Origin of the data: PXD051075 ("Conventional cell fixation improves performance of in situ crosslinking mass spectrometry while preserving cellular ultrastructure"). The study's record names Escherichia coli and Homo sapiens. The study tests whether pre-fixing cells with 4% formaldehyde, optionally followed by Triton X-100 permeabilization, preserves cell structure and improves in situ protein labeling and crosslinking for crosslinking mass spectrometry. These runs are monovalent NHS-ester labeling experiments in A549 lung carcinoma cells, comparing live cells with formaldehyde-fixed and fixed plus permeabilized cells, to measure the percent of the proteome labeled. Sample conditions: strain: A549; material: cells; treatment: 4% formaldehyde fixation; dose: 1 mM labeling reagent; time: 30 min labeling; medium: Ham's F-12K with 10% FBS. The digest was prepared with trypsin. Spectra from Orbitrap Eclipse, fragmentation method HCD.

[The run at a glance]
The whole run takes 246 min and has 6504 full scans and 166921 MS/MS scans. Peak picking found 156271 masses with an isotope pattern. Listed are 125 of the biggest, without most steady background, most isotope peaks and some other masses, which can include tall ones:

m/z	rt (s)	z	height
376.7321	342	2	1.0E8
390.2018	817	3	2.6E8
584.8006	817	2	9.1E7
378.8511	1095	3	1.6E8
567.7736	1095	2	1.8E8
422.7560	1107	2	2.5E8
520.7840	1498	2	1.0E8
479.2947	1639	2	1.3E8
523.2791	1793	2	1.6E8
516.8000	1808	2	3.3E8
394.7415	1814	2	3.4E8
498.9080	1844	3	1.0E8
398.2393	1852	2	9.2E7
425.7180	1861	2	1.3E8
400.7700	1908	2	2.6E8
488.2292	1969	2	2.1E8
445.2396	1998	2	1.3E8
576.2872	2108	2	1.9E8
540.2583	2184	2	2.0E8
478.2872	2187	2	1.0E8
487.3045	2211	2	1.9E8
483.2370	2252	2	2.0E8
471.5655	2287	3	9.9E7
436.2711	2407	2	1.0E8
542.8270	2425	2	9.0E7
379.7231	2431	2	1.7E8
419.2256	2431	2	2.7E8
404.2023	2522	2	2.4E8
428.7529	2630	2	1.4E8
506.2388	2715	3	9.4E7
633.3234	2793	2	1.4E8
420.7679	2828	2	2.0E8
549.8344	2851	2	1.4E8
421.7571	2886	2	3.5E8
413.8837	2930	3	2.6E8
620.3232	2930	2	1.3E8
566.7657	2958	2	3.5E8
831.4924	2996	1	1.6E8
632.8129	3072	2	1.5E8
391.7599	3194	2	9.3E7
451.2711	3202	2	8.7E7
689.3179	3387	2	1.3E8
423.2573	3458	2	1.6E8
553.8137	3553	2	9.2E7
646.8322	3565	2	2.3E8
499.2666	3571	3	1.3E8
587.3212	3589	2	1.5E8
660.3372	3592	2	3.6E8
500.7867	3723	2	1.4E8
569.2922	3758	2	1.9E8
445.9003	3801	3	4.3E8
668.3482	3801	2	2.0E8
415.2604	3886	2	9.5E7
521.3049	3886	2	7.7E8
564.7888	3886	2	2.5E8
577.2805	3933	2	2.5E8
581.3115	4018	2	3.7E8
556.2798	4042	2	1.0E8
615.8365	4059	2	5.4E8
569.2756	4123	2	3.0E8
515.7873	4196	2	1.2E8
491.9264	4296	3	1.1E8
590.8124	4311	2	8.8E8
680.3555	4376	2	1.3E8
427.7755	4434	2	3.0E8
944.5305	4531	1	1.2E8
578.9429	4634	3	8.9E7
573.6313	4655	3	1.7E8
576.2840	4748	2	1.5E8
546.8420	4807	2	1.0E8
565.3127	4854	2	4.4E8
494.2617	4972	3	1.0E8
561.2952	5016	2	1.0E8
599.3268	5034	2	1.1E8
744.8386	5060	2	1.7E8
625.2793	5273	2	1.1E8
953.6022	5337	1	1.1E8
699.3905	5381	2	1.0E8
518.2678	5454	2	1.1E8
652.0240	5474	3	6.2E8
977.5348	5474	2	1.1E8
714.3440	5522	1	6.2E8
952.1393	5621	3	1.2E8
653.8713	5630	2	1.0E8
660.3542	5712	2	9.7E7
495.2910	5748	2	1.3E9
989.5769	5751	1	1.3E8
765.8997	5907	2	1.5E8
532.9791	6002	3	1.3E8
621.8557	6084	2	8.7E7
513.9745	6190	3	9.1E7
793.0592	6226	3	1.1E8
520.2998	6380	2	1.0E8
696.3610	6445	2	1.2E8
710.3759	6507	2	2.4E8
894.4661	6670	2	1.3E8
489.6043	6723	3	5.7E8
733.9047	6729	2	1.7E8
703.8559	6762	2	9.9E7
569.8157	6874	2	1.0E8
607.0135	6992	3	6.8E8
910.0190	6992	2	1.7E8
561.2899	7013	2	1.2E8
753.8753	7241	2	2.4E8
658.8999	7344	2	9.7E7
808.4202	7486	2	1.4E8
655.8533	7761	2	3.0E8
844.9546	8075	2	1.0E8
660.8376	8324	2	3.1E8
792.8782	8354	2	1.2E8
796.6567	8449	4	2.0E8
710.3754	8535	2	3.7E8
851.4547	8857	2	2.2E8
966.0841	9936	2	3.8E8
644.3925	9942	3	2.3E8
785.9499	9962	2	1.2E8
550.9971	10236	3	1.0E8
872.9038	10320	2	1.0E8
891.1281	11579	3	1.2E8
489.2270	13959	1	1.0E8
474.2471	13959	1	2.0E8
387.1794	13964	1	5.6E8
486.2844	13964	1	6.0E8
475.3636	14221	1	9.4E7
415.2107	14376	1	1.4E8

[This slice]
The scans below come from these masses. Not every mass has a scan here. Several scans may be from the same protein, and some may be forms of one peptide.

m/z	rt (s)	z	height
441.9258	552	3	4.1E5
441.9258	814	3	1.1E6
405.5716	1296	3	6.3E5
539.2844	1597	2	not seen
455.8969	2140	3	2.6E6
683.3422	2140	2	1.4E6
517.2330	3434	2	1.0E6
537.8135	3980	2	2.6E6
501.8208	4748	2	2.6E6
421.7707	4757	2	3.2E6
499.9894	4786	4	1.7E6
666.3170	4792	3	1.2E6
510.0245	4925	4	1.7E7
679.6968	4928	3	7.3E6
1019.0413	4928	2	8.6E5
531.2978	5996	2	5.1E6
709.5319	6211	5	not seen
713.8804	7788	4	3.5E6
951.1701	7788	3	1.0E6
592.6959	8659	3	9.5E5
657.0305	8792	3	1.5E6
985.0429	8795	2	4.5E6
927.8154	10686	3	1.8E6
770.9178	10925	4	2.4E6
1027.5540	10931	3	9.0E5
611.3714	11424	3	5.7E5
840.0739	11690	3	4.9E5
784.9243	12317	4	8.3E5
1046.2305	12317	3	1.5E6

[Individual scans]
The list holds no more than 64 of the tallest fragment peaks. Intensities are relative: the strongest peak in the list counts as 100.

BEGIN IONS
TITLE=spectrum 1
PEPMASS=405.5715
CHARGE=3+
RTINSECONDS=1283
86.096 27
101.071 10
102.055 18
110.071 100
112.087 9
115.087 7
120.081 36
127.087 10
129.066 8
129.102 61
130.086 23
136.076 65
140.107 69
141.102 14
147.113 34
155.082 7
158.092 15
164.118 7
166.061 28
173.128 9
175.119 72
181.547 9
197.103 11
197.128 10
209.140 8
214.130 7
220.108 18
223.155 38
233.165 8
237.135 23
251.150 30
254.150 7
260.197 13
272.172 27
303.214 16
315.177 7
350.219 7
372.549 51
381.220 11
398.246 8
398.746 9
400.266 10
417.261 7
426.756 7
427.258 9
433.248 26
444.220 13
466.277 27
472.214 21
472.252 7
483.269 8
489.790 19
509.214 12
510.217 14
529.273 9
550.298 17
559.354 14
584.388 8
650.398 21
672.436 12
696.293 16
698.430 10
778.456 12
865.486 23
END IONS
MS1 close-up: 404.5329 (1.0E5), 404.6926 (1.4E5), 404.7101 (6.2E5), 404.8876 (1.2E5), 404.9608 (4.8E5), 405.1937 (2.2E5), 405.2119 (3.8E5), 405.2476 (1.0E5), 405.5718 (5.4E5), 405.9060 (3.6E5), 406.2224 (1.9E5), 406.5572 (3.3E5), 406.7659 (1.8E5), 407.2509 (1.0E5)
Ions assigned: {"175.119": "y1", "303.214": "y2", "466.277": "y3", "650.398": "y4", "778.456": "y5", "865.486": "y6", "433.248": "y6(2+)", "489.790": "y7(2+)", "372.549": "y8(3+)", "237.135": "b2", "350.219": "b3", "158.092": "y1-NH3", "381.220": "y5-NH3(2+)", "209.140": "a2", "86.096": "immonium L/I", "101.071": "immonium Q", "110.071": "immonium H", "112.087": "immonium R-NH3", "136.076": "immonium Y"}
Assignment: VHLSQK(prop)YKR (prob. 90%)

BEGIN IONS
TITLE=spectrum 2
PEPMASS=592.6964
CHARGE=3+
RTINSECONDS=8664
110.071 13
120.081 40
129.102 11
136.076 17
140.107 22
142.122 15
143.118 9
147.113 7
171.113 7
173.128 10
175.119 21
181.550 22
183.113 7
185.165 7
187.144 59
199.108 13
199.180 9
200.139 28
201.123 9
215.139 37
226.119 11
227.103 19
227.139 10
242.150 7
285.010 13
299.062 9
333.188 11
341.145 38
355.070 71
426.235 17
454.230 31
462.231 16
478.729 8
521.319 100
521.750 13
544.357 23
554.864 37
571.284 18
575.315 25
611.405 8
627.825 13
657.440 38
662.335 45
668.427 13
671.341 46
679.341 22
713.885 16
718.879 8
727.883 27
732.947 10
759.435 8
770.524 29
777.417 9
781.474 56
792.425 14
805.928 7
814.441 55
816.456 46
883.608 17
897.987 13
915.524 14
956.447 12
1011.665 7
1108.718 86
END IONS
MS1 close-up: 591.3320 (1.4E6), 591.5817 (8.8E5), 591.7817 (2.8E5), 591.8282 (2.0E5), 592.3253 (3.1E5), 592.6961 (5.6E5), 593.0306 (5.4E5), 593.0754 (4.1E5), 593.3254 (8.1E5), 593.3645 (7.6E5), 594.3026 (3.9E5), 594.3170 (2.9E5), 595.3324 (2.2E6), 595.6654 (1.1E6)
Ions assigned: {"175.119": "y1", "544.357": "y4", "657.440": "y5", "770.524": "y6", "883.608": "y7", "1011.665": "y8", "1108.718": "y9", "554.864": "y9(2+)", "611.405": "y10(2+)", "668.427": "y11(2+)", "732.947": "y12(2+)", "781.474": "y13(2+)", "521.319": "y13(3+)", "215.139": "b2", "200.139": "y3-NH3(2+)", "187.144": "a2", "341.145": "int(PEN)", "454.230": "int(PENL)", "679.341": "int(PENLPQ)"}
Assignment: ITPENLPQILLQLKR (prob. 99%)

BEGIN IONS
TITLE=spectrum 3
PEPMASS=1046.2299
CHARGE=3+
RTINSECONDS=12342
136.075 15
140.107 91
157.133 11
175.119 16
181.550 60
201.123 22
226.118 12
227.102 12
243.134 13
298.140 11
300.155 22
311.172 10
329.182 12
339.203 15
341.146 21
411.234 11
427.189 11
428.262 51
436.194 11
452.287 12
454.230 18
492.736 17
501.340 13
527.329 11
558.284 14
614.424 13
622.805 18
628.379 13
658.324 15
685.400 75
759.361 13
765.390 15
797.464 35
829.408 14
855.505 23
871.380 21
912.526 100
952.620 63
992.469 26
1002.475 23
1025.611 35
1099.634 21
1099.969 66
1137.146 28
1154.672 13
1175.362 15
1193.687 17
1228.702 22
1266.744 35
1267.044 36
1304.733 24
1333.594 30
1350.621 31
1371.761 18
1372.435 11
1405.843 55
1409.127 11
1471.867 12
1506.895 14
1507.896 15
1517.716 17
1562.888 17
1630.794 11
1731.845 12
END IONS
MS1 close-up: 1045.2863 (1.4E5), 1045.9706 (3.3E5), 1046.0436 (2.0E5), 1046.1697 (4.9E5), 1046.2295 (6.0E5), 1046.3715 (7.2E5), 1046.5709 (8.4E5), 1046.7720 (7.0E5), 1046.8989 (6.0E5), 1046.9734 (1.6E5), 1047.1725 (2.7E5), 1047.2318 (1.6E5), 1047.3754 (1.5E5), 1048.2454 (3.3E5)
Ions assigned: {"501.340": "y4", "614.424": "y5", "952.620": "y8", "1405.843": "y12", "1506.895": "y13", "829.408": "b7", "992.469": "b8", "1333.594": "b11", "1517.716": "b12", "759.361": "b12(2+)", "1630.794": "b13", "1731.845": "b14", "201.123": "a2", "339.203": "int(LPQ)", "341.146": "int(PEN)", "452.287": "int(LPQI)", "454.230": "int(PENL)", "136.075": "immonium Y", "1507.896": "y13 13C"}
Assignment: DLDELSRYPEDK(prop)ITPENLPQILLQLK (prob. 40%)

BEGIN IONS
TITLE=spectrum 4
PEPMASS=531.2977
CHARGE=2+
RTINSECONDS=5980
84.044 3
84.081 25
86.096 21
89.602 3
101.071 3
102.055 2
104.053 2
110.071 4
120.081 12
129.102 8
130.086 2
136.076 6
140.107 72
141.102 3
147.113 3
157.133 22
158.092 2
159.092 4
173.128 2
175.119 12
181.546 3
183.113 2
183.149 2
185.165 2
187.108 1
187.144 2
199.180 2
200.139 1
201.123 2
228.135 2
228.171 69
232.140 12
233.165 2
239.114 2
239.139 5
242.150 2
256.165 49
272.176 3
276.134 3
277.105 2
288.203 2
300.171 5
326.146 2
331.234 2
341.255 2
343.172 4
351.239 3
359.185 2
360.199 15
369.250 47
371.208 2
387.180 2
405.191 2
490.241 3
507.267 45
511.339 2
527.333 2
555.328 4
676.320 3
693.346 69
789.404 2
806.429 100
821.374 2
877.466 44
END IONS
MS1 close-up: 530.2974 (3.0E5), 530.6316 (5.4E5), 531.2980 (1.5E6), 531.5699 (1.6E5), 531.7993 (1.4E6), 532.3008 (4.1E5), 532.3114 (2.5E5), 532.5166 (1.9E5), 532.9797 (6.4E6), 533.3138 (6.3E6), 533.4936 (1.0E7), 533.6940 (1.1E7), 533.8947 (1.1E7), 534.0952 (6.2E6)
Ions assigned: {"175.119": "y1", "232.140": "y2", "360.199": "y3", "507.267": "y4", "693.346": "y5", "806.429": "y6", "877.466": "y7", "256.165": "b2", "369.250": "b3", "555.328": "b4", "158.092": "y1-NH3", "343.172": "y3-NH3", "490.241": "y4-NH3", "676.320": "y5-NH3", "789.404": "y6-NH3", "239.139": "b2-NH3", "351.239": "b3-H2O", "157.133": "a1", "228.171": "a2", "341.255": "a3", "527.333": "a4", "272.176": "int(LW-CO)", "276.134": "int(FQ)", "300.171": "int(LW)", "371.208": "int(ALW)", "84.044": "immonium Q-NH3", "86.096": "immonium L/I", "101.071": "immonium Q", "120.081": "immonium F", "159.092": "immonium W"}
Assignment: K(prop)ALWFQGR (prob. 90%)

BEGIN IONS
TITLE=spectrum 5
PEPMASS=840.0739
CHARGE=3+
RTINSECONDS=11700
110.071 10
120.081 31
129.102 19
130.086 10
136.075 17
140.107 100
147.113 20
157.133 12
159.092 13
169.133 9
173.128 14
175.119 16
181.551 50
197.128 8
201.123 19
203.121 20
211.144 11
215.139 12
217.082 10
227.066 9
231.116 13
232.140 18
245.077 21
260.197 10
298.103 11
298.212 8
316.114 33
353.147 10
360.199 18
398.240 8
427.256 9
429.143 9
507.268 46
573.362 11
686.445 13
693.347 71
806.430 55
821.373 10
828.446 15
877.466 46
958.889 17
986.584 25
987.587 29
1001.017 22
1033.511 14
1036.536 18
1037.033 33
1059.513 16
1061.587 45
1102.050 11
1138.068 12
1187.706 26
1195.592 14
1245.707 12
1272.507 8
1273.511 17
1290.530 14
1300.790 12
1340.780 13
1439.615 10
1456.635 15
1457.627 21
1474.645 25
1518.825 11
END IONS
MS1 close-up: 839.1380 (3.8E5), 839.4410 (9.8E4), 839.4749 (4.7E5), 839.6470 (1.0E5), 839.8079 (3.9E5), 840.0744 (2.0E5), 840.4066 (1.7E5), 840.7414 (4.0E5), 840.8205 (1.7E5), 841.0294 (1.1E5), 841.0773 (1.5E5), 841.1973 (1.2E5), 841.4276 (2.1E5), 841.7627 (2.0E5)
Compared with scan 4, this peptide measures about 1456.62 Da heavier. The peaks in common include scan 4's y1, y2, y3, y4, y5, y6 and y7.
Ions assigned: {"175.119": "y1", "232.140": "y2", "360.199": "y3", "507.268": "y4", "693.347": "y5", "806.430": "y6", "877.466": "y7", "1061.587": "y8", "1245.707": "y9", "1518.825": "y11", "828.446": "y12(2+)", "1001.017": "y15(2+)", "1036.536": "y16(2+)", "1102.050": "y17(2+)", "245.077": "b2", "316.114": "b3", "1273.511": "b11", "1457.627": "b12", "821.373": "b13(2+)", "227.066": "b2-H2O", "298.103": "b3-H2O", "429.143": "b4-H2O", "1439.615": "b12-H2O", "217.082": "a2", "203.121": "int(MV-CO)", "231.116": "int(MV)", "298.212": "int(LK(prop))", "110.071": "immonium H", "120.081": "immonium F", "159.092": "immonium W", "1037.033": "y16(2+) 13C"}
Assignment: EDAMAMVDHC(cam)LK(prop)K(prop)ALWFQGR (prob. 90%)

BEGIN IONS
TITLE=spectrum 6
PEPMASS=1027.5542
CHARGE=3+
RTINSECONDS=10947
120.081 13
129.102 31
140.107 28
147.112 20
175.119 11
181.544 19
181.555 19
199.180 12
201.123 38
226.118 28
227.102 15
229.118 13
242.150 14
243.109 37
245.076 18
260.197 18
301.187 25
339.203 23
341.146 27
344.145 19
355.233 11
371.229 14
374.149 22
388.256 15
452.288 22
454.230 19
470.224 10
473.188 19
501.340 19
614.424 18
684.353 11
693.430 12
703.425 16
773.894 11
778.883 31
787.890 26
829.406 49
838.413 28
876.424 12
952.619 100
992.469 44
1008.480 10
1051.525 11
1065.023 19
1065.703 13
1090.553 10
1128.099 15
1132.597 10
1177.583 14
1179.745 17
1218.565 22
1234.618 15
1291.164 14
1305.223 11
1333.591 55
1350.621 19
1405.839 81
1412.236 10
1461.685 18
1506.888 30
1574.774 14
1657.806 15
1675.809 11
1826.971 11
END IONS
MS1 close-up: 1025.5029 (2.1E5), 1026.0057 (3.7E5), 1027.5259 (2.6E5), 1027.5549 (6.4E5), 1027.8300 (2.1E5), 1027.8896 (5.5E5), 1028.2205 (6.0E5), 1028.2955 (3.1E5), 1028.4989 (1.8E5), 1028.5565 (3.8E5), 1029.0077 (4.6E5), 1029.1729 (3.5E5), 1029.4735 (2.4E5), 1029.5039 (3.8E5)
Ions assigned: {"147.112": "y1", "260.197": "y2", "388.256": "y3", "501.340": "y4", "614.424": "y5", "952.619": "y8", "1065.703": "y9", "1179.745": "y10", "1405.839": "y12", "703.425": "y12(2+)", "1506.888": "y13", "229.118": "b2", "344.145": "b3", "473.188": "b4", "829.406": "b7", "992.469": "b8", "1218.565": "b10", "1333.591": "b11", "1461.685": "b12", "1574.774": "b13", "787.890": "b13(2+)", "1675.809": "b14", "838.413": "b14(2+)", "1008.480": "b17(2+)", "1065.023": "b18(2+)", "1177.583": "b20(2+)", "129.102": "y1-H2O", "371.229": "y3-NH3", "778.883": "b13-H2O(2+)", "1657.806": "b14-H2O", "201.123": "a2", "226.118": "int(PQ)", "227.102": "int(PE)", "242.150": "int(QI)", "245.076": "int(DE)", "339.203": "int(LPQ)", "341.146": "int(PEN)", "355.233": "int(QIL)", "452.288": "int(LPQI)", "454.230": "int(PENL)", "470.224": "int(PEDK)", "684.353": "int(PEDKIT)", "693.430": "int(PQILLQ)"}
Assignment: DLDELSRYPEDKITPENLPQILLQLK (prob. 99%)

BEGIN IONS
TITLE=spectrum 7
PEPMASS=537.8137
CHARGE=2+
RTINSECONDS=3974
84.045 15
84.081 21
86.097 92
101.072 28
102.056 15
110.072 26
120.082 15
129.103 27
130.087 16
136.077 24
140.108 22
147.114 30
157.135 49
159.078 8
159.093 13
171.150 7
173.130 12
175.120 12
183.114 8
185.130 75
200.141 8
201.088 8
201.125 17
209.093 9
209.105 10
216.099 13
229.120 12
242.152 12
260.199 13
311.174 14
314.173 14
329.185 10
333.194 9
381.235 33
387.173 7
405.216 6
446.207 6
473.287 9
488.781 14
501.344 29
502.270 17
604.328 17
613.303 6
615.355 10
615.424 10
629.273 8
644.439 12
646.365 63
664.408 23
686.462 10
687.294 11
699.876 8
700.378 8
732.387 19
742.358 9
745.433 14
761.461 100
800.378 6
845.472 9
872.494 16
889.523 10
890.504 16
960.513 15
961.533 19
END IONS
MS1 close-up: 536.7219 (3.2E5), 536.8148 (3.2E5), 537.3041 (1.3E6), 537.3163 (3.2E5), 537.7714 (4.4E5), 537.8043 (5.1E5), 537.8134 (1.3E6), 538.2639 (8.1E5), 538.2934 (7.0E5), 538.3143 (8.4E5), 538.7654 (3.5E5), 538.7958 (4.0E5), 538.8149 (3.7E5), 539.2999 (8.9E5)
Ions assigned: {"147.114": "y1", "260.199": "y2", "501.344": "y4", "664.408": "y5", "761.461": "y6", "381.235": "y6(2+)", "890.504": "y7", "185.130": "b2", "314.173": "b3", "129.103": "y1-H2O", "130.087": "y1-NH3", "872.494": "y7-H2O", "613.303": "b6-H2O", "157.135": "a2", "201.088": "int(AE)", "242.152": "int(GK(prop))", "405.216": "int(YGK(prop))", "502.270": "int(PYGK(prop))", "615.355": "int(PYGK(prop)I)", "84.045": "immonium E-H2O", "84.081": "immonium K-NH3", "86.097": "immonium L/I", "102.056": "immonium E", "136.077": "immonium Y"}
Assignment: LAEPYGK(prop)IK (prob. 90%)

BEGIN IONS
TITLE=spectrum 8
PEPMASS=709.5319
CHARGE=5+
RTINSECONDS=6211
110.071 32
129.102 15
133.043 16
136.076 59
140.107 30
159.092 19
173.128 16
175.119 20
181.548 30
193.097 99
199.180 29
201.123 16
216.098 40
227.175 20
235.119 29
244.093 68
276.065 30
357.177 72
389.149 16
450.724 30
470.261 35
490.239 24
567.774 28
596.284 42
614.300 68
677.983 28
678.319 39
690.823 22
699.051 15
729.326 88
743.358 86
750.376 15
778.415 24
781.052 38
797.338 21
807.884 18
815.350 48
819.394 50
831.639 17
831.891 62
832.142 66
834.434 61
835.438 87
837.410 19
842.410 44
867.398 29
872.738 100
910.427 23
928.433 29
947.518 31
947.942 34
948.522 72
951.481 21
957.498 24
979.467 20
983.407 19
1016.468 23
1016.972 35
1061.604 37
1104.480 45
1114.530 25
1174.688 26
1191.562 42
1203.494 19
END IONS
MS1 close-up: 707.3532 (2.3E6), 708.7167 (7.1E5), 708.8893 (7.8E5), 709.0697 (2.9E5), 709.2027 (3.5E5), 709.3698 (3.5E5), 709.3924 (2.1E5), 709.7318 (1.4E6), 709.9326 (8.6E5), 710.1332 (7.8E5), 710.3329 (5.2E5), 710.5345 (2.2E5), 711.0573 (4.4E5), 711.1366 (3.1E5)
Ions assigned: {"175.119": "y1", "614.300": "y6", "947.942": "y16(2+)", "1016.468": "y17(2+)", "677.983": "y17(3+)", "1114.530": "y19(2+)", "743.358": "y19(3+)", "781.052": "y20(3+)", "819.394": "y21(3+)", "872.738": "y22(3+)", "910.427": "y23(3+)", "815.350": "b7", "928.433": "b8", "1203.494": "b10", "596.284": "y6-H2O", "797.338": "b7-H2O", "193.097": "a2", "216.098": "int(GAS)", "389.149": "int(IC(cam)D)", "110.071": "immonium H", "133.043": "immonium C(cam)", "136.076": "immonium Y", "159.092": "immonium W", "678.319": "y17(3+) 13C", "1016.972": "y17(2+) 13C"}
Assignment: GYPHLC(cam)SIC(cam)DLPVHSNK(cam)EWSQHINGASHSR (prob. 25%); GYPHLC(cam)SIC(cam)DLPVHSNKEWSQH(cam)INGASHSR (prob. 10%)

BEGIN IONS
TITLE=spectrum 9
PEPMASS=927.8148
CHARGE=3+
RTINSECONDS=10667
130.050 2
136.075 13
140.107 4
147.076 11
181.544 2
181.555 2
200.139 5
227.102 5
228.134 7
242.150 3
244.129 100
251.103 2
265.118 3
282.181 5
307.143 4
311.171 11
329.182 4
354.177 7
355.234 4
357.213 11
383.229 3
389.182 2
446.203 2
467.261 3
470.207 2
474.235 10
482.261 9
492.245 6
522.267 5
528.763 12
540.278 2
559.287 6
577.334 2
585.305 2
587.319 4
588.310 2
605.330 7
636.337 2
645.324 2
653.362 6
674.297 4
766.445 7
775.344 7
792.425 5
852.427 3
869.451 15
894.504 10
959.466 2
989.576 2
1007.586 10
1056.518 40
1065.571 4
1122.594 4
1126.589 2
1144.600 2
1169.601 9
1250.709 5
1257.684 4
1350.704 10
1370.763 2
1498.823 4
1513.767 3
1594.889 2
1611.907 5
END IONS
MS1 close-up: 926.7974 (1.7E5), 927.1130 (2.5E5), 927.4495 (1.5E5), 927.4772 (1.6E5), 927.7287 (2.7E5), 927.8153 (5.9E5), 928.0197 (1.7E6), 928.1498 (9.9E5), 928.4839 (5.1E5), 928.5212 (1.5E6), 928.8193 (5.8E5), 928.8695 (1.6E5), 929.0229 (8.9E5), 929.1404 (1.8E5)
Ions assigned: {"307.143": "y2", "470.207": "y3", "674.297": "y5", "775.344": "y6", "959.466": "y7", "1056.518": "y8", "528.763": "y8(2+)", "1169.601": "y9", "585.305": "y9(2+)", "559.287": "b5", "869.451": "b8", "1065.571": "b10", "1122.594": "b11", "1350.704": "b13", "1513.767": "b14", "852.427": "b8-NH3", "311.171": "int(PNV)", "383.229": "int(PK(prop)T)", "389.182": "int(PYQ)", "446.203": "int(GPYQ)", "482.261": "int(PVGID)", "587.319": "int(PK(prop)TGF)", "645.324": "int(PVGIDY)", "136.075": "immonium Y"}
Assignment: IGPYQPNVPVGIDYVIPK(prop)TGFYC(cam)K (prob. 90%)

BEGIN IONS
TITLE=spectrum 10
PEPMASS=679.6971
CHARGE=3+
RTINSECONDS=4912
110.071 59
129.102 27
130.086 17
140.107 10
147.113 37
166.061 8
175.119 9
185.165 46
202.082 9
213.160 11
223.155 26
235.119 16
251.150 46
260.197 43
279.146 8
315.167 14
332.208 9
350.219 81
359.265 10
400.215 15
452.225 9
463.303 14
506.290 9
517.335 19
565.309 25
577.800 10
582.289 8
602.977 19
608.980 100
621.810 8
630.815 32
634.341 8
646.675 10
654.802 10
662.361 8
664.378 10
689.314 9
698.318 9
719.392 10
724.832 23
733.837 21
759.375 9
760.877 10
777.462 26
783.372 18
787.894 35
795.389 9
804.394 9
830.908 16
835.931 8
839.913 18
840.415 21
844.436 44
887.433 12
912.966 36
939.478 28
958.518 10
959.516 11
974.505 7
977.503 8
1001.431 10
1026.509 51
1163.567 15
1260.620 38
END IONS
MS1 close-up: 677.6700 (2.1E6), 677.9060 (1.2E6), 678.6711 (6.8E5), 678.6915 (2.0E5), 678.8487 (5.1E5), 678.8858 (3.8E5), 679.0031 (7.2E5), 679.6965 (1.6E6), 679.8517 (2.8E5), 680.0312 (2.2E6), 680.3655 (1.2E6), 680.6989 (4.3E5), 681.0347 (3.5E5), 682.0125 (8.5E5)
Ions assigned: {"147.113": "y1", "260.197": "y2", "359.265": "y3", "517.335": "y5", "719.392": "y7", "939.478": "y9", "1026.509": "y10", "1163.567": "y11", "582.289": "y11(2+)", "1260.620": "y12", "630.815": "y12(2+)", "787.894": "y15(2+)", "844.436": "y16(2+)", "912.966": "y17(2+)", "608.980": "y17(3+)", "646.675": "y18(3+)", "213.160": "b2", "350.219": "b3", "463.303": "b4", "664.378": "b6", "777.462": "b7", "506.290": "b9(2+)", "760.877": "b14(2+)", "804.394": "b15(2+)", "839.913": "b16(2+)", "129.102": "y1-H2O", "130.086": "y1-NH3", "621.810": "y12-H2O(2+)", "332.208": "b3-H2O", "795.389": "b15-H2O(2+)", "830.908": "b16-H2O(2+)", "185.165": "a2", "202.082": "int(SN)", "223.155": "int(IH-CO)", "235.119": "int(PH)", "251.150": "int(IH)", "315.167": "int(LSN)", "452.225": "int(HLSN)", "110.071": "immonium H", "840.415": "b16(2+) 13C"}
Assignment: VIHLSNLPHSGYSDSAVLK (prob. 99%)

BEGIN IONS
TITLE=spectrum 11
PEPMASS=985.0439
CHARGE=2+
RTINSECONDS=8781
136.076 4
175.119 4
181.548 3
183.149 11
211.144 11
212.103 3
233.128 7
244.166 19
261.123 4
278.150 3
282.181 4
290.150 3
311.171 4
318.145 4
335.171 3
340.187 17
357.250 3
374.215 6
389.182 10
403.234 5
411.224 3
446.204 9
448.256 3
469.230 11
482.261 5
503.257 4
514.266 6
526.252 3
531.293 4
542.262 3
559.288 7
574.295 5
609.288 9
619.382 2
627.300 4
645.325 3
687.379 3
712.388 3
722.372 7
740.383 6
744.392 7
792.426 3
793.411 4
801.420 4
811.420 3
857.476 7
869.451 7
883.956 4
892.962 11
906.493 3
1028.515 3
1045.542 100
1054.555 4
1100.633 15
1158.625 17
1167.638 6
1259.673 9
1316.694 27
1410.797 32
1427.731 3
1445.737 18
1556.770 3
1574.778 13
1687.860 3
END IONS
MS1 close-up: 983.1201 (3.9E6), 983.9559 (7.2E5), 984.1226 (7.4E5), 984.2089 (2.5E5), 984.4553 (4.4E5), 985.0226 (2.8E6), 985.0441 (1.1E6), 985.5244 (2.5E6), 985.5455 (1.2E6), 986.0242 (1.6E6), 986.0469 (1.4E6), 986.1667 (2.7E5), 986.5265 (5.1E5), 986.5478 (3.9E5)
Compared with scan 9, the neutral mass is about 812.35 Da lighter. The peaks in common include that scan's b5 and b8. Shifted by that mass: that scan's y8 to 244.166 (y2 here), y9 to 357.250 (y3 here).
Ions assigned: {"244.166": "y2", "357.250": "y3", "619.382": "y5", "1100.633": "y10", "1410.797": "y13", "559.288": "b5", "869.451": "b8", "542.262": "b5-NH3", "531.293": "a5", "136.076": "immonium Y"}
Assignment: IGPYQPNVPVGIDYVIPK (prob. 90%)
Probable co-eluting peptide: IAPLEEGTLPFNLAEAQR (2+, m/z 985.02): y1 175.119, b3 282.181, y3 374.215, y4 503.257, y5 574.295, y6 687.379, y7 801.420, b8 811.420, y9 1045.542, y10 1158.625, y11 1259.673, y12 1316.694, y13 1445.737, y14 1574.778, y15 1687.860

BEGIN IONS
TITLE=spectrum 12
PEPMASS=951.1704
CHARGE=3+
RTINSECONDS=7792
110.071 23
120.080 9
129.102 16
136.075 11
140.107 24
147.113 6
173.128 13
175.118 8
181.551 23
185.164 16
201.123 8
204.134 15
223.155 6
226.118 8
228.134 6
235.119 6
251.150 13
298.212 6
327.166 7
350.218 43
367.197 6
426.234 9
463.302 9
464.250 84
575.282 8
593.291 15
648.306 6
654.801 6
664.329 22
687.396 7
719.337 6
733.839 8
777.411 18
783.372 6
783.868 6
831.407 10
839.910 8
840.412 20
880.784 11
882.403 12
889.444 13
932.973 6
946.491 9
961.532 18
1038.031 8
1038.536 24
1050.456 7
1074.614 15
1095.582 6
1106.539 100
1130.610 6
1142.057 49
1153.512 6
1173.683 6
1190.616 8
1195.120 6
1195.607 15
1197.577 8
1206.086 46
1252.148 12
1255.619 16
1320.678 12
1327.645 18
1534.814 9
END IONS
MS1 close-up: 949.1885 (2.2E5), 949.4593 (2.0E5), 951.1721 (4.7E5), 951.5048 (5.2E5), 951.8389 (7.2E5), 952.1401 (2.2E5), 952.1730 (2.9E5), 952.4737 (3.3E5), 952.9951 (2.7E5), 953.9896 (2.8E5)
Ions assigned: {"147.113": "y1", "204.134": "y2", "367.197": "y3", "464.250": "y4", "593.291": "y5", "664.329": "y6", "777.411": "y7", "961.532": "y8", "1074.614": "y9", "1173.683": "y10", "350.218": "b3", "463.302": "b4", "839.910": "b16(2+)", "889.444": "b17(2+)", "129.102": "y1-H2O", "575.282": "y5-H2O", "185.164": "a2", "110.071": "immonium H", "136.075": "immonium Y"}
Assignment: VIHLSNLPHSGYSDSAVLK(prop)LAEPYGK (prob. 40%)

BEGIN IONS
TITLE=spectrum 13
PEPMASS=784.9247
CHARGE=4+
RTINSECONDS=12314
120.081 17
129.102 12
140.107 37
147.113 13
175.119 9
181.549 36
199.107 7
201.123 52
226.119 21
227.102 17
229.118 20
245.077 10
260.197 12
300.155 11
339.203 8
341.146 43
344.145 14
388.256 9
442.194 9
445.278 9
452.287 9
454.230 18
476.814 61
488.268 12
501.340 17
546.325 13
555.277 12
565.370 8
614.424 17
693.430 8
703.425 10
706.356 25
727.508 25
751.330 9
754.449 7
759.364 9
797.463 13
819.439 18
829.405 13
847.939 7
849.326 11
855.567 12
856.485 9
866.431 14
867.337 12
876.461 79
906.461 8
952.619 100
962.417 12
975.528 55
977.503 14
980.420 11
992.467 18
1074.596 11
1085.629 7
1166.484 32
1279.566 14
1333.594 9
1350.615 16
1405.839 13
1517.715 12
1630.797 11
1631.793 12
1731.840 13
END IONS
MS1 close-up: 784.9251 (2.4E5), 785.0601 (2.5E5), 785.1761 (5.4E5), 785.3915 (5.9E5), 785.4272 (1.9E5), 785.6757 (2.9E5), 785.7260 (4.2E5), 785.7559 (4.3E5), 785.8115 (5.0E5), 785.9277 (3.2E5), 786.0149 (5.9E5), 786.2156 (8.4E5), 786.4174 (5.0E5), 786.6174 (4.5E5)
Relative to scan 6, this peptide measures about 56.03 Da heavier. The peaks in common include that scan's y1, y2, y3, y4, y5, y8, y12 and y12(2+). Moved by the same mass, divided by the ion's charge: scan 6's b12 to 1517.715, b13 to 1630.797, b14 to 1731.840, b14(2+) to 866.431.
Ions assigned: {"147.113": "y1", "260.197": "y2", "388.256": "y3", "501.340": "y4", "614.424": "y5", "727.508": "y6", "855.567": "y7", "952.619": "y8", "476.814": "y8(2+)", "1405.839": "y12", "703.425": "y12(2+)", "229.118": "b2", "344.145": "b3", "829.405": "b7", "992.467": "b8", "1333.594": "b11", "1517.715": "b12", "759.364": "b12(2+)", "1630.797": "b13", "1731.840": "b14", "866.431": "b14(2+)", "129.102": "y1-H2O", "201.123": "a2", "199.107": "int(TP)", "226.119": "int(PQ)", "227.102": "int(PE)", "245.077": "int(DE)", "300.155": "int(DK(prop))", "339.203": "int(LPQ)", "341.146": "int(PEN)", "442.194": "int(TPEN)", "452.287": "int(LPQI)", "454.230": "int(PENL)", "565.370": "int(PQILL)", "693.430": "int(PQILLQ)", "1631.793": "b13 13C"}
Assignment: DLDELSRYPEDK(prop)ITPENLPQILLQLK (prob. 90%)

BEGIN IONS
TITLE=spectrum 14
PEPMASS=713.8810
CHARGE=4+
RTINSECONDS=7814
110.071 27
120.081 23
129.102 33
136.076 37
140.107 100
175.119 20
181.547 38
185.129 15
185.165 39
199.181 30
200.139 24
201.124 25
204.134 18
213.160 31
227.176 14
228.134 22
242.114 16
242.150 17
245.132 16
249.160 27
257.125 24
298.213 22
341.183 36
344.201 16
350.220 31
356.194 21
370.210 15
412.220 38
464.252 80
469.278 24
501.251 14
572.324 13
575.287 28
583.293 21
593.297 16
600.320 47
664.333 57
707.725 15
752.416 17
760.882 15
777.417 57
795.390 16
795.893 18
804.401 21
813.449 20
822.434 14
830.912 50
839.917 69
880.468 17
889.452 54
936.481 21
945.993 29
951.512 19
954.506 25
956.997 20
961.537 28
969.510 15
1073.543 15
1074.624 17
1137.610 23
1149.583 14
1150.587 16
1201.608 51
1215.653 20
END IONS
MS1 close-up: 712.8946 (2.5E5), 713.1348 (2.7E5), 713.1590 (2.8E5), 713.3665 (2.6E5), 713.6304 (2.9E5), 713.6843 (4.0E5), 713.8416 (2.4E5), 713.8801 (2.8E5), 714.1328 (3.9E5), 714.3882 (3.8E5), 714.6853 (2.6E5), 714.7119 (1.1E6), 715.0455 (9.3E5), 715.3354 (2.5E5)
Ions assigned: {"204.134": "y2", "464.252": "y4", "593.297": "y5", "664.333": "y6", "777.417": "y7", "961.537": "y8", "1074.624": "y9", "213.160": "b2", "350.220": "b3", "760.882": "b14(2+)", "804.401": "b15(2+)", "839.917": "b16(2+)", "889.452": "b17(2+)", "945.993": "b18(2+)", "129.102": "y1-H2O", "575.287": "y5-H2O", "795.390": "b15-H2O(2+)", "830.912": "b16-H2O(2+)", "185.165": "a2", "185.129": "int(LA)", "200.139": "int(NL-CO)", "201.124": "int(LS)", "228.134": "int(NL)", "298.213": "int(LK(prop))", "412.220": "int(SNLP)", "110.071": "immonium H", "136.076": "immonium Y", "795.893": "b15-H2O(2+) 13C"}
Assignment: VIHLSNLPHSGYSDSAVLK(prop)LAEPYGK selected as M+1 (prob. 40%)

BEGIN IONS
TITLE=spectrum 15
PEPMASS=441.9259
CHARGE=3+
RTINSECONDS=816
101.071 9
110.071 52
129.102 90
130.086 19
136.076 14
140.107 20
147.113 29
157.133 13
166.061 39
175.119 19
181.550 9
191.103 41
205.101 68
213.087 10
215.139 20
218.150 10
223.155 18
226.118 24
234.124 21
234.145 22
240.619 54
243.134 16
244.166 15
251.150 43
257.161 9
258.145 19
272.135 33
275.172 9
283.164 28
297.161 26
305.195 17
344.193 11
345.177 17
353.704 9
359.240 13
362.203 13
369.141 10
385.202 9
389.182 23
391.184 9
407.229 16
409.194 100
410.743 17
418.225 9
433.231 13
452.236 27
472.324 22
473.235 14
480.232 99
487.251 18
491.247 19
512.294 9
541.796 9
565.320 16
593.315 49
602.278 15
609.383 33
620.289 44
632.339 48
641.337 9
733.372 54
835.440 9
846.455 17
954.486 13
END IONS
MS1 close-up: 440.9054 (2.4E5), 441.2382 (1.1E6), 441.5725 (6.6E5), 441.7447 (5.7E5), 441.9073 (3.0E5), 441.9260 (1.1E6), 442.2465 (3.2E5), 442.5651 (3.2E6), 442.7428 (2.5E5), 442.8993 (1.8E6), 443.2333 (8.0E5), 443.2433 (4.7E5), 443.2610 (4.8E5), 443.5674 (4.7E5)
Ions assigned: {"147.113": "y1", "275.172": "y2", "487.251": "y4", "954.486": "y8", "541.796": "y9(2+)", "129.102": "y1-H2O", "130.086": "y1-NH3", "257.161": "y2-H2O", "258.145": "y2-NH3", "101.071": "immonium Q"}
Assignment: IKKPEGK(prop)PDQK (prob. 40%)

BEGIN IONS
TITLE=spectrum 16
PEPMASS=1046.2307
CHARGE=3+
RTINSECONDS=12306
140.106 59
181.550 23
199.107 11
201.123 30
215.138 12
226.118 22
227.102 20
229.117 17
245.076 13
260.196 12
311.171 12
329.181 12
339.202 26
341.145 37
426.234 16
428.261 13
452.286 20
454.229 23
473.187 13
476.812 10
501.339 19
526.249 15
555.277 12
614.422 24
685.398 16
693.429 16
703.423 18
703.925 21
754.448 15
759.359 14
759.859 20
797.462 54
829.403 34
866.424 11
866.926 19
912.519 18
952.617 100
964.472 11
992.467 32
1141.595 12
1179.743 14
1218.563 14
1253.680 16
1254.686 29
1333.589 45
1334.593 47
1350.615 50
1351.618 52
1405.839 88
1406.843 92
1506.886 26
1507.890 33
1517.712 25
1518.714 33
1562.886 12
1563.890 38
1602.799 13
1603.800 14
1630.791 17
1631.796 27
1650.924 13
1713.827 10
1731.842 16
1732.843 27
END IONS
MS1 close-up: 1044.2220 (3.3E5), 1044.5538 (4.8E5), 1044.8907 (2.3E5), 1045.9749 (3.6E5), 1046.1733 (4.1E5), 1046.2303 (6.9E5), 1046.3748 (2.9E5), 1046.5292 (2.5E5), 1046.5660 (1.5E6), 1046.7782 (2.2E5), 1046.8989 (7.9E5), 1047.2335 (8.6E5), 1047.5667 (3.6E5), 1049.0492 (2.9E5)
Same neutral mass as scan 13, at another charge and at about the same time. The peaks in common include scan 13's b14(2+), y2, y4, y5, y8, y8(2+), y12 and y12(2+).
Ions assigned: {"260.196": "y2", "501.339": "y4", "614.422": "y5", "952.617": "y8", "476.812": "y8(2+)", "1179.743": "y10", "1405.839": "y12", "703.423": "y12(2+)", "1506.886": "y13", "229.117": "b2", "473.187": "b4", "829.403": "b7", "992.467": "b8", "1218.563": "b10", "1333.589": "b11", "1517.712": "b12", "759.359": "b12(2+)", "1630.791": "b13", "1731.842": "b14", "866.424": "b14(2+)", "1713.827": "b14-H2O", "201.123": "a2", "964.472": "a8", "1602.799": "a13", "339.202": "int(LPQ)", "341.145": "int(PEN)", "452.286": "int(LPQI)", "454.229": "int(PENL)", "526.249": "int(PEDK(prop))", "693.429": "int(PQILLQ)", "703.925": "y12(2+) 13C", "759.859": "b12(2+) 13C", "866.926": "b14(2+) 13C", "1334.593": "b11 13C", "1406.843": "y12 13C", "1507.890": "y13 13C", "1518.714": "b12 13C", "1603.800": "a13 13C", "1631.796": "b13 13C", "1732.843": "b14 13C"}
Assignment: DLDELSRYPEDK(prop)ITPENLPQILLQLK (prob. 90%)

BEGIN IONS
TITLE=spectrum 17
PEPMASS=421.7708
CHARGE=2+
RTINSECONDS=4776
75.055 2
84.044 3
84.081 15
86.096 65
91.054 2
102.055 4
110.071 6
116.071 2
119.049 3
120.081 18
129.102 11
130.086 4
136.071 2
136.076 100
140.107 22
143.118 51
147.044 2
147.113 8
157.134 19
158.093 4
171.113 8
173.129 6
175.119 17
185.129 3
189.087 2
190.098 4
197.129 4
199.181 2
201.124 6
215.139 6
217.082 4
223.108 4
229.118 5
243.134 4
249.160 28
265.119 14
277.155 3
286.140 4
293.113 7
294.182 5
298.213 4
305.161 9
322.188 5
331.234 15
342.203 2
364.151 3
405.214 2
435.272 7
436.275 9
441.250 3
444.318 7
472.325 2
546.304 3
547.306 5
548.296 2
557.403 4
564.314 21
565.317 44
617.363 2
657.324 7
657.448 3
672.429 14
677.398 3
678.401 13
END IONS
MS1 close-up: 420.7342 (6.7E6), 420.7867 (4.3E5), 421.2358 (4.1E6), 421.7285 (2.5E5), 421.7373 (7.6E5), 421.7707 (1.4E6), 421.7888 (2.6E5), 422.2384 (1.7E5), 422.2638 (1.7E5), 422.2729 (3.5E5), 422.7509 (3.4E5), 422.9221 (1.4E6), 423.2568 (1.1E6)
Ions assigned: {"147.113": "y1", "331.234": "y2", "444.318": "y3", "557.403": "y4", "672.429": "y5", "171.113": "b2", "286.140": "b3", "129.102": "y1-H2O", "130.086": "y1-NH3", "143.118": "a2", "342.203": "int(IDL)", "84.081": "immonium K-NH3", "86.096": "immonium L/I"}
Assignment: GIDLLK(prop)K (prob. 75%)

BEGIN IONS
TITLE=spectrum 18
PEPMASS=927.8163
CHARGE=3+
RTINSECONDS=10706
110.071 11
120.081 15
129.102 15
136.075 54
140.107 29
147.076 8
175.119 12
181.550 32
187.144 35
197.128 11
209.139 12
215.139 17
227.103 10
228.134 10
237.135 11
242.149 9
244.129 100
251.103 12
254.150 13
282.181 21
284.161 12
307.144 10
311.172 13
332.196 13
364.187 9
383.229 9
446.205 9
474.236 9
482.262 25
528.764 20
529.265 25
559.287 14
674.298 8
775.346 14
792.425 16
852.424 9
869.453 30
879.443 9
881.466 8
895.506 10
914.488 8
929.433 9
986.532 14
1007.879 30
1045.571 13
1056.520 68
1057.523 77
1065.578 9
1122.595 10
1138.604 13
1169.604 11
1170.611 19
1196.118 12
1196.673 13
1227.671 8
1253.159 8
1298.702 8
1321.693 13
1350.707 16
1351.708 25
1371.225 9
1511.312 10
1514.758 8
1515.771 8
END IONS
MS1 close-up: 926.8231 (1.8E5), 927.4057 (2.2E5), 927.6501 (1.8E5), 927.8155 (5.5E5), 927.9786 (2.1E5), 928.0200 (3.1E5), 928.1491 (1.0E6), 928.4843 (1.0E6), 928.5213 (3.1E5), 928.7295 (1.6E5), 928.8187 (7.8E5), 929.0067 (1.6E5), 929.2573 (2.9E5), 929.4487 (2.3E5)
Ions assigned: {"307.144": "y2", "674.298": "y5", "775.346": "y6", "1056.520": "y8", "528.764": "y8(2+)", "1169.604": "y9", "559.287": "b5", "869.453": "b8", "1065.578": "b10", "1122.595": "b11", "1350.707": "b13", "129.102": "y1-H2O", "852.424": "b8-NH3", "1045.571": "b19-H2O(2+)", "254.150": "int(PVG)", "311.172": "int(PNV)", "383.229": "int(PK(prop)T)", "446.205": "int(GPYQ)", "482.262": "int(PVGID)", "120.081": "immonium F", "136.075": "immonium Y", "529.265": "y8(2+) 13C", "1057.523": "y8 13C", "1351.708": "b13 13C"}
Assignment: IGPYQPNVPVGIDYVIPK(prop)TGFYC(cam)K (prob. 40%)

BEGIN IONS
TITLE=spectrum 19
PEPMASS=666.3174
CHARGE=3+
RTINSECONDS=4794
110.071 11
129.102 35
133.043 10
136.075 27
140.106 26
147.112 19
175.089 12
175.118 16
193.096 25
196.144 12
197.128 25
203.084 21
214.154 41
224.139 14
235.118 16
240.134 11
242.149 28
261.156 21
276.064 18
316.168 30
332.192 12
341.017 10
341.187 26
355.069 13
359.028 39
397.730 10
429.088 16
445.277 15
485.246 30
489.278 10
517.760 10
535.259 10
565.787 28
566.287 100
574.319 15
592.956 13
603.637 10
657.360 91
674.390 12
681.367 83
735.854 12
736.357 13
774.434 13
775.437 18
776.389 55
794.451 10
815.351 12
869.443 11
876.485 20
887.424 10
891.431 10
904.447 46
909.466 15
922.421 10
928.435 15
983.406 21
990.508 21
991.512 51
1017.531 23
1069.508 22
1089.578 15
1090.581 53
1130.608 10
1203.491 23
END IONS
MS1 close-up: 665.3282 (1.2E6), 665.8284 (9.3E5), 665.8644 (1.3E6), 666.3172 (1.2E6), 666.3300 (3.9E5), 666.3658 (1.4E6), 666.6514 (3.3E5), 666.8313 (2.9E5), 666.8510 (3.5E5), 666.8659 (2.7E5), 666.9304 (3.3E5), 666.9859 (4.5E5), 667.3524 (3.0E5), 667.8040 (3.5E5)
Ions assigned: {"147.112": "y1", "261.156": "y2", "485.246": "y4", "681.367": "y6", "341.187": "y6(2+)", "794.451": "y7", "397.730": "y7(2+)", "1069.508": "y9", "535.259": "y9(2+)", "592.956": "y15(3+)", "815.351": "b7", "928.435": "b8", "1203.491": "b10", "129.102": "y1-H2O", "203.084": "b2-H2O", "193.096": "a2", "110.071": "immonium H", "133.043": "immonium C(cam)", "136.075": "immonium Y"}
Assignment: GYPHLC(cam)SIC(cam)DLPVHSNK (prob. 99%)
Probable co-eluting peptide: AMLLQGTESLNR (2+, m/z 666.85): y1 175.118, b3 316.168, y4 489.278, y7 776.389, y8 904.447, y9 1017.531, y10 1130.608

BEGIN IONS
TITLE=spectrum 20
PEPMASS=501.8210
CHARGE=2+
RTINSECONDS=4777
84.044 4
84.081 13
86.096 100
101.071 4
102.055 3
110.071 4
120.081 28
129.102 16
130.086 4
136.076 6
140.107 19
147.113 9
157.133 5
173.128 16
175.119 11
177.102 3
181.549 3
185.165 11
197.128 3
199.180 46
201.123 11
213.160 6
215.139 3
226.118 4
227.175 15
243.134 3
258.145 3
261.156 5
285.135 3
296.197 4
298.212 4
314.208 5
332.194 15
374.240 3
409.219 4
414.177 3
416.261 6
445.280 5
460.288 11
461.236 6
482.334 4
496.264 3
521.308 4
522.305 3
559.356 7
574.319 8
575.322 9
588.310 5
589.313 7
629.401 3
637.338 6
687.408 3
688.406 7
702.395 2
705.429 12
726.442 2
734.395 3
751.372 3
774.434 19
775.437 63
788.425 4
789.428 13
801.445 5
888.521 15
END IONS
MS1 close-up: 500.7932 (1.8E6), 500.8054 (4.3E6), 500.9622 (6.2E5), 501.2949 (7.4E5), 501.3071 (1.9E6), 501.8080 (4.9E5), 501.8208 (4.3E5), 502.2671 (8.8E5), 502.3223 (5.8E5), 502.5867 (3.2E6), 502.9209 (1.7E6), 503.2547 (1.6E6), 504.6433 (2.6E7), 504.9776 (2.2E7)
Ions assigned: {"147.113": "y1", "261.156": "y2", "374.240": "y3", "521.308": "y4", "705.429": "y5", "445.280": "y6(2+)", "298.212": "b2", "482.334": "b3", "629.401": "b4", "129.102": "y1-H2O", "130.086": "y1-NH3", "688.406": "y5-NH3", "84.081": "immonium K-NH3", "86.096": "immonium L/I", "120.081": "immonium F"}
Assignment: LK(prop)K(prop)FLNK (prob. 75%)

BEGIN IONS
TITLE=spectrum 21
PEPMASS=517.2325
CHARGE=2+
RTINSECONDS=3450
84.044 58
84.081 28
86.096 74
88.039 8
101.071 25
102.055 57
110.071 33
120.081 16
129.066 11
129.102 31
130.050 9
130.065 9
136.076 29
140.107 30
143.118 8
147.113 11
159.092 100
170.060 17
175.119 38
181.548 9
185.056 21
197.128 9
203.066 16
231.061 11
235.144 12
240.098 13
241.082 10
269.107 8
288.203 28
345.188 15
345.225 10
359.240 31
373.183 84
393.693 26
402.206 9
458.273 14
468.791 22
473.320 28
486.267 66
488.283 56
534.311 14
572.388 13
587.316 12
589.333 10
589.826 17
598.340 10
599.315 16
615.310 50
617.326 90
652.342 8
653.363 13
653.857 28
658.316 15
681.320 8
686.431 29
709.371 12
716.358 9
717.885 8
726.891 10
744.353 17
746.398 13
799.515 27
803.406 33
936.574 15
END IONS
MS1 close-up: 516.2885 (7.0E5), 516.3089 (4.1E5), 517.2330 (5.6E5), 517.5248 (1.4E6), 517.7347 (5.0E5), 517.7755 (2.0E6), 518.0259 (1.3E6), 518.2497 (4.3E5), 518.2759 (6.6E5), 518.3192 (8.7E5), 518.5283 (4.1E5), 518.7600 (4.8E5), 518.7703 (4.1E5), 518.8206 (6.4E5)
Ions assigned: {"175.119": "y1", "359.240": "y2", "488.283": "y3", "617.326": "y4", "803.406": "y5", "402.206": "y5(2+)", "231.061": "b2", "599.315": "y4-H2O", "393.693": "y5-NH3(2+)", "88.039": "a1", "203.066": "a2", "84.044": "immonium E-H2O", "102.055": "immonium E", "159.092": "immonium W"}
Assignment: DDWEEK(prop)R (prob. 90%)

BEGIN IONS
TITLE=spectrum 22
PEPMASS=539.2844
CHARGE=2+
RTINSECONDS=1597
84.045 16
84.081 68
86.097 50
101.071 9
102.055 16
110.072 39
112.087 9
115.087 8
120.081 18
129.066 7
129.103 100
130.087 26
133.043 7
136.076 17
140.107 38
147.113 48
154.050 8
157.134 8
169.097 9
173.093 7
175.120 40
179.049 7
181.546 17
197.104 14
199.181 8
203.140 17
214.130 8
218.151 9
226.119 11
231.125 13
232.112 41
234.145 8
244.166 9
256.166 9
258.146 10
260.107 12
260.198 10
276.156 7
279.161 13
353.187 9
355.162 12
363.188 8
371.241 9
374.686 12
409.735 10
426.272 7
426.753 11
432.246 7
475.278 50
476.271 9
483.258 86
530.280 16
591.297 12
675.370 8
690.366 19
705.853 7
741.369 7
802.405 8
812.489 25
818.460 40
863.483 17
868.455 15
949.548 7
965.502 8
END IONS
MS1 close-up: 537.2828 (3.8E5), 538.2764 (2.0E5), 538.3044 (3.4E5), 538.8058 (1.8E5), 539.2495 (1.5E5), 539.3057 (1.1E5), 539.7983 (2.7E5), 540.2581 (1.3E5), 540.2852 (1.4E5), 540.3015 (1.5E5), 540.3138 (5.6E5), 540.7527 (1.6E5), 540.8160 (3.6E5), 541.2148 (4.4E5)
Ions assigned: {"147.113": "y1", "276.156": "y2", "363.188": "y3", "476.271": "y4", "591.297": "y5", "690.366": "y6", "818.460": "y7", "409.735": "y7(2+)", "260.107": "b2", "802.405": "b7", "129.103": "y1-H2O", "130.087": "y1-NH3", "258.146": "y2-H2O", "133.043": "a1", "232.112": "a2", "530.280": "parent-H2O(2+)", "84.045": "immonium E-H2O", "84.081": "immonium K-NH3", "86.097": "immonium L/I", "102.055": "immonium E"}
Assignment: C(cam)VKVDLSEK (prob. 99%)

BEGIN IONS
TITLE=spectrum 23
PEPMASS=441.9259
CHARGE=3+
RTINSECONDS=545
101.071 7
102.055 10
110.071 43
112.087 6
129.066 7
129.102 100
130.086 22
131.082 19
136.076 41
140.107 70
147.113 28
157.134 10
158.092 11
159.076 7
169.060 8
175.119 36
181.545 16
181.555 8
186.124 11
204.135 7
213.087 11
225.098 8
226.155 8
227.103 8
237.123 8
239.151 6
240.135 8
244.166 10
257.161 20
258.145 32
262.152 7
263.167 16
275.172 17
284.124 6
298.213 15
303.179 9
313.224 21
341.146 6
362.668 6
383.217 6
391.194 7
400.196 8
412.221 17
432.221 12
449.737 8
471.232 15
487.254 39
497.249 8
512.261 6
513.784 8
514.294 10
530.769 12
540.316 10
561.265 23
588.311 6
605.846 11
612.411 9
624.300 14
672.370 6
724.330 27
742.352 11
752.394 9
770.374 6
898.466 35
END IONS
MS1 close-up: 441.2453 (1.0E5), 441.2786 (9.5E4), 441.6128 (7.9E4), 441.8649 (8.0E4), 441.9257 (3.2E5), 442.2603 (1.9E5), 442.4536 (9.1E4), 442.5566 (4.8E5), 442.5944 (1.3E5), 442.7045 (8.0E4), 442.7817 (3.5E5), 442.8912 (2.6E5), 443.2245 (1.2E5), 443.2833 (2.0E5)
Ions assigned: {"147.113": "y1", "275.172": "y2", "487.254": "y4", "672.370": "y6", "898.466": "y8", "449.737": "y8(2+)", "513.784": "y9(2+)", "605.846": "y10(2+)", "298.213": "b2", "129.102": "y1-H2O", "130.086": "y1-NH3", "257.161": "y2-H2O", "258.145": "y2-NH3", "284.124": "int(PEG)", "341.146": "int(PDQ)", "412.221": "int(KPEG)", "624.300": "int(PEGKPD)", "101.071": "immonium Q", "102.055": "immonium E"}
Assignment: IK(prop)KPEGKPDQK (prob. 90%)

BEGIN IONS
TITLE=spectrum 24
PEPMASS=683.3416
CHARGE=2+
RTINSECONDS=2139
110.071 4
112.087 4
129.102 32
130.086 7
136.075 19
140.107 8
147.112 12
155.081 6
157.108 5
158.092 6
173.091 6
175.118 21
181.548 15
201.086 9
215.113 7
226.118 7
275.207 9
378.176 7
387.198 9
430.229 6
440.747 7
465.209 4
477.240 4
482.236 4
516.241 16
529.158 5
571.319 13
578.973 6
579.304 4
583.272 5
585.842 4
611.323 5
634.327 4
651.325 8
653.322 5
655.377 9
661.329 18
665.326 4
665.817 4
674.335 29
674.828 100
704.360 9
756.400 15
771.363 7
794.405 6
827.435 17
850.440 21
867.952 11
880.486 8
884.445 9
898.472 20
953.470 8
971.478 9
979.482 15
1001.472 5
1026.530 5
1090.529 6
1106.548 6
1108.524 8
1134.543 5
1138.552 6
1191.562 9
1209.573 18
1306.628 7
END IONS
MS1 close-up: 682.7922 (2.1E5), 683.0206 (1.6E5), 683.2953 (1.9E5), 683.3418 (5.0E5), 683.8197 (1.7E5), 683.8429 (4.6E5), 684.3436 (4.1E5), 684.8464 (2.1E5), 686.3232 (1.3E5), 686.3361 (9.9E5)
Ions assigned: {"175.118": "y1", "482.236": "y4", "850.440": "y8", "979.482": "y9", "1108.524": "y10", "1209.573": "y11", "387.198": "b3", "516.241": "b4", "771.363": "b7", "884.445": "b8", "971.478": "b9", "1134.543": "b10", "1191.562": "b11", "157.108": "y1-H2O", "158.092": "y1-NH3", "215.113": "y2-NH3", "378.176": "y3-NH3", "465.209": "y4-NH3", "953.470": "b9-H2O", "477.240": "b9-H2O(2+)", "1106.548": "a10", "674.335": "parent-H2O(2+)", "674.828": "parent-NH3(2+)", "155.081": "int(GP)", "112.087": "immonium R-NH3", "136.075": "immonium Y"}
Assignment: RTEEGPTLSYGR (prob. 99%)

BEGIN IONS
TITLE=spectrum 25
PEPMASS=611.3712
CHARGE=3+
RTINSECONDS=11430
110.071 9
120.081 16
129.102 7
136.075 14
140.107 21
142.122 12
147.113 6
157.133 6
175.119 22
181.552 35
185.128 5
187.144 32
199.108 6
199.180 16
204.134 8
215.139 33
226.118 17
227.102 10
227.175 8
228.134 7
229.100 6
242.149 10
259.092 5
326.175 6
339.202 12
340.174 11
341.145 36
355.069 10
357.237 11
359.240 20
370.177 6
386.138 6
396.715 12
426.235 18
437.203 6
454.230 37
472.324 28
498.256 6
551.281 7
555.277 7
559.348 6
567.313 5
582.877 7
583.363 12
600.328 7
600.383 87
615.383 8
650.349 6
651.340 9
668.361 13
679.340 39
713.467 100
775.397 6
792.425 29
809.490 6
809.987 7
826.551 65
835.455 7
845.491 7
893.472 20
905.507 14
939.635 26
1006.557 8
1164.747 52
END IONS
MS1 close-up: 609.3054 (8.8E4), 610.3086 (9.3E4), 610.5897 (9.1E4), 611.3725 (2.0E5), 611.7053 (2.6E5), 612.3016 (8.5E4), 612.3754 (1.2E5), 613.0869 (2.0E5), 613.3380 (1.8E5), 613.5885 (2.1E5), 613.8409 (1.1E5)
Against scan 2, this peptide measures about 56.02 Da heavier. Recurring here: that scan's b2 and y1. Moved by the same mass: scan 2's y4 to 600.383, y5 to 713.467, y6 to 826.551, y7 to 939.635, y9 to 1164.747.
Ions assigned: {"175.119": "y1", "359.240": "y2", "472.324": "y3", "600.383": "y4", "713.467": "y5", "357.237": "y5(2+)", "826.551": "y6", "939.635": "y7", "1164.747": "y9", "582.877": "y9(2+)", "809.490": "y13(2+)", "215.139": "b2", "555.277": "b5", "668.361": "b6", "893.472": "b8", "1006.557": "b9", "650.349": "b6-H2O", "651.340": "b6-NH3", "187.144": "a2", "199.108": "int(TP)", "199.180": "int(IL-CO)", "226.118": "int(PQ)", "227.102": "int(PE)", "227.175": "int(IL)", "228.134": "int(NL)", "242.149": "int(QI)", "339.202": "int(LPQ)", "341.145": "int(PEN)", "454.230": "int(PENL)", "551.281": "int(PENLP)", "679.340": "int(PENLPQ)", "809.987": "y13(2+) 13C"}
Assignment: ITPENLPQILLQLK(prop)R (prob. 90%)

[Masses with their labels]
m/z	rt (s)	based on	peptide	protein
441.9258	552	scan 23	IK(prop)KPEGKPDQK	MATR3
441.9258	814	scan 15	IKKPEGK(prop)PDQK (only a guess)	MATR3, if the peptide is right
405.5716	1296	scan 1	VHLSQK(prop)YKR	MATR3
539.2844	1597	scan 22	C(cam)VKVDLSEK	MATR3
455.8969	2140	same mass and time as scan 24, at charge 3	RTEEGPTLSYGR	MATR3
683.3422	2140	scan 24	RTEEGPTLSYGR	MATR3
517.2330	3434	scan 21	DDWEEK(prop)R	MATR3
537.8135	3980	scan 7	LAEPYGK(prop)IK	MATR3
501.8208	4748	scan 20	LK(prop)K(prop)FLNK (uncertain)	MATR3, if the peptide is right
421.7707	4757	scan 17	GIDLLK(prop)K (uncertain)	MATR3 (or a close relative), if the peptide is right
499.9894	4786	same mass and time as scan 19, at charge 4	GYPHLC(cam)SIC(cam)DLPVHSNK	MATR3
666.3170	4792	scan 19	GYPHLC(cam)SIC(cam)DLPVHSNK	MATR3
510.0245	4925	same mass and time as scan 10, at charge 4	VIHLSNLPHSGYSDSAVLK	MATR3
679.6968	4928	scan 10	VIHLSNLPHSGYSDSAVLK	MATR3
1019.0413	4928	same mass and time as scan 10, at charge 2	VIHLSNLPHSGYSDSAVLK	MATR3
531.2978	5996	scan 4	K(prop)ALWFQGR	MATR3
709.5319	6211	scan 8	GYPHLC(cam)SIC(cam)DLPVHSNK(cam)EWSQHINGASHSR (only a guess)	MATR3, if the peptide is right
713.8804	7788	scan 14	VIHLSNLPHSGYSDSAVLK(prop)LAEPYGK selected as M+1 (only a guess)	MATR3, if the peptide is right
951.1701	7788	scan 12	VIHLSNLPHSGYSDSAVLK(prop)LAEPYGK (only a guess)	MATR3, if the peptide is right
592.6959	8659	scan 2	ITPENLPQILLQLKR	MATR3
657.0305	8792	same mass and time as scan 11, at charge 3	IGPYQPNVPVGIDYVIPK	MATR3
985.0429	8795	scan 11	IGPYQPNVPVGIDYVIPK	MATR3
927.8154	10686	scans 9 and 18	IGPYQPNVPVGIDYVIPK(prop)TGFYC(cam)K	MATR3
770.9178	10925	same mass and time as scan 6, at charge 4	DLDELSRYPEDKITPENLPQILLQLK	MATR3
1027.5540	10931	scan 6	DLDELSRYPEDKITPENLPQILLQLK	MATR3
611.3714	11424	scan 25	ITPENLPQILLQLK(prop)R	MATR3
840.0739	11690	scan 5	EDAMAMVDHC(cam)LK(prop)K(prop)ALWFQGR	MATR3
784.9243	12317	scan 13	DLDELSRYPEDK(prop)ITPENLPQILLQLK	MATR3
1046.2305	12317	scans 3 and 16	DLDELSRYPEDK(prop)ITPENLPQILLQLK	MATR3

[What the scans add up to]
- Scans 1, 2, 4, 5, 6, 7, 9, 10, 11, 13, 16, 19, 21, 22, 23, 24 and 25: 14 peptides of Matrin-3 (MATR3, P43243). These scans cover residues 121-147, 149-160, 176-182, 288-304, 468-487, 497-524, 543-571 and 781-804 of its 847 residues. Scans 3, 8, 12, 14, 15, 17, 18 and 20 may belong here too.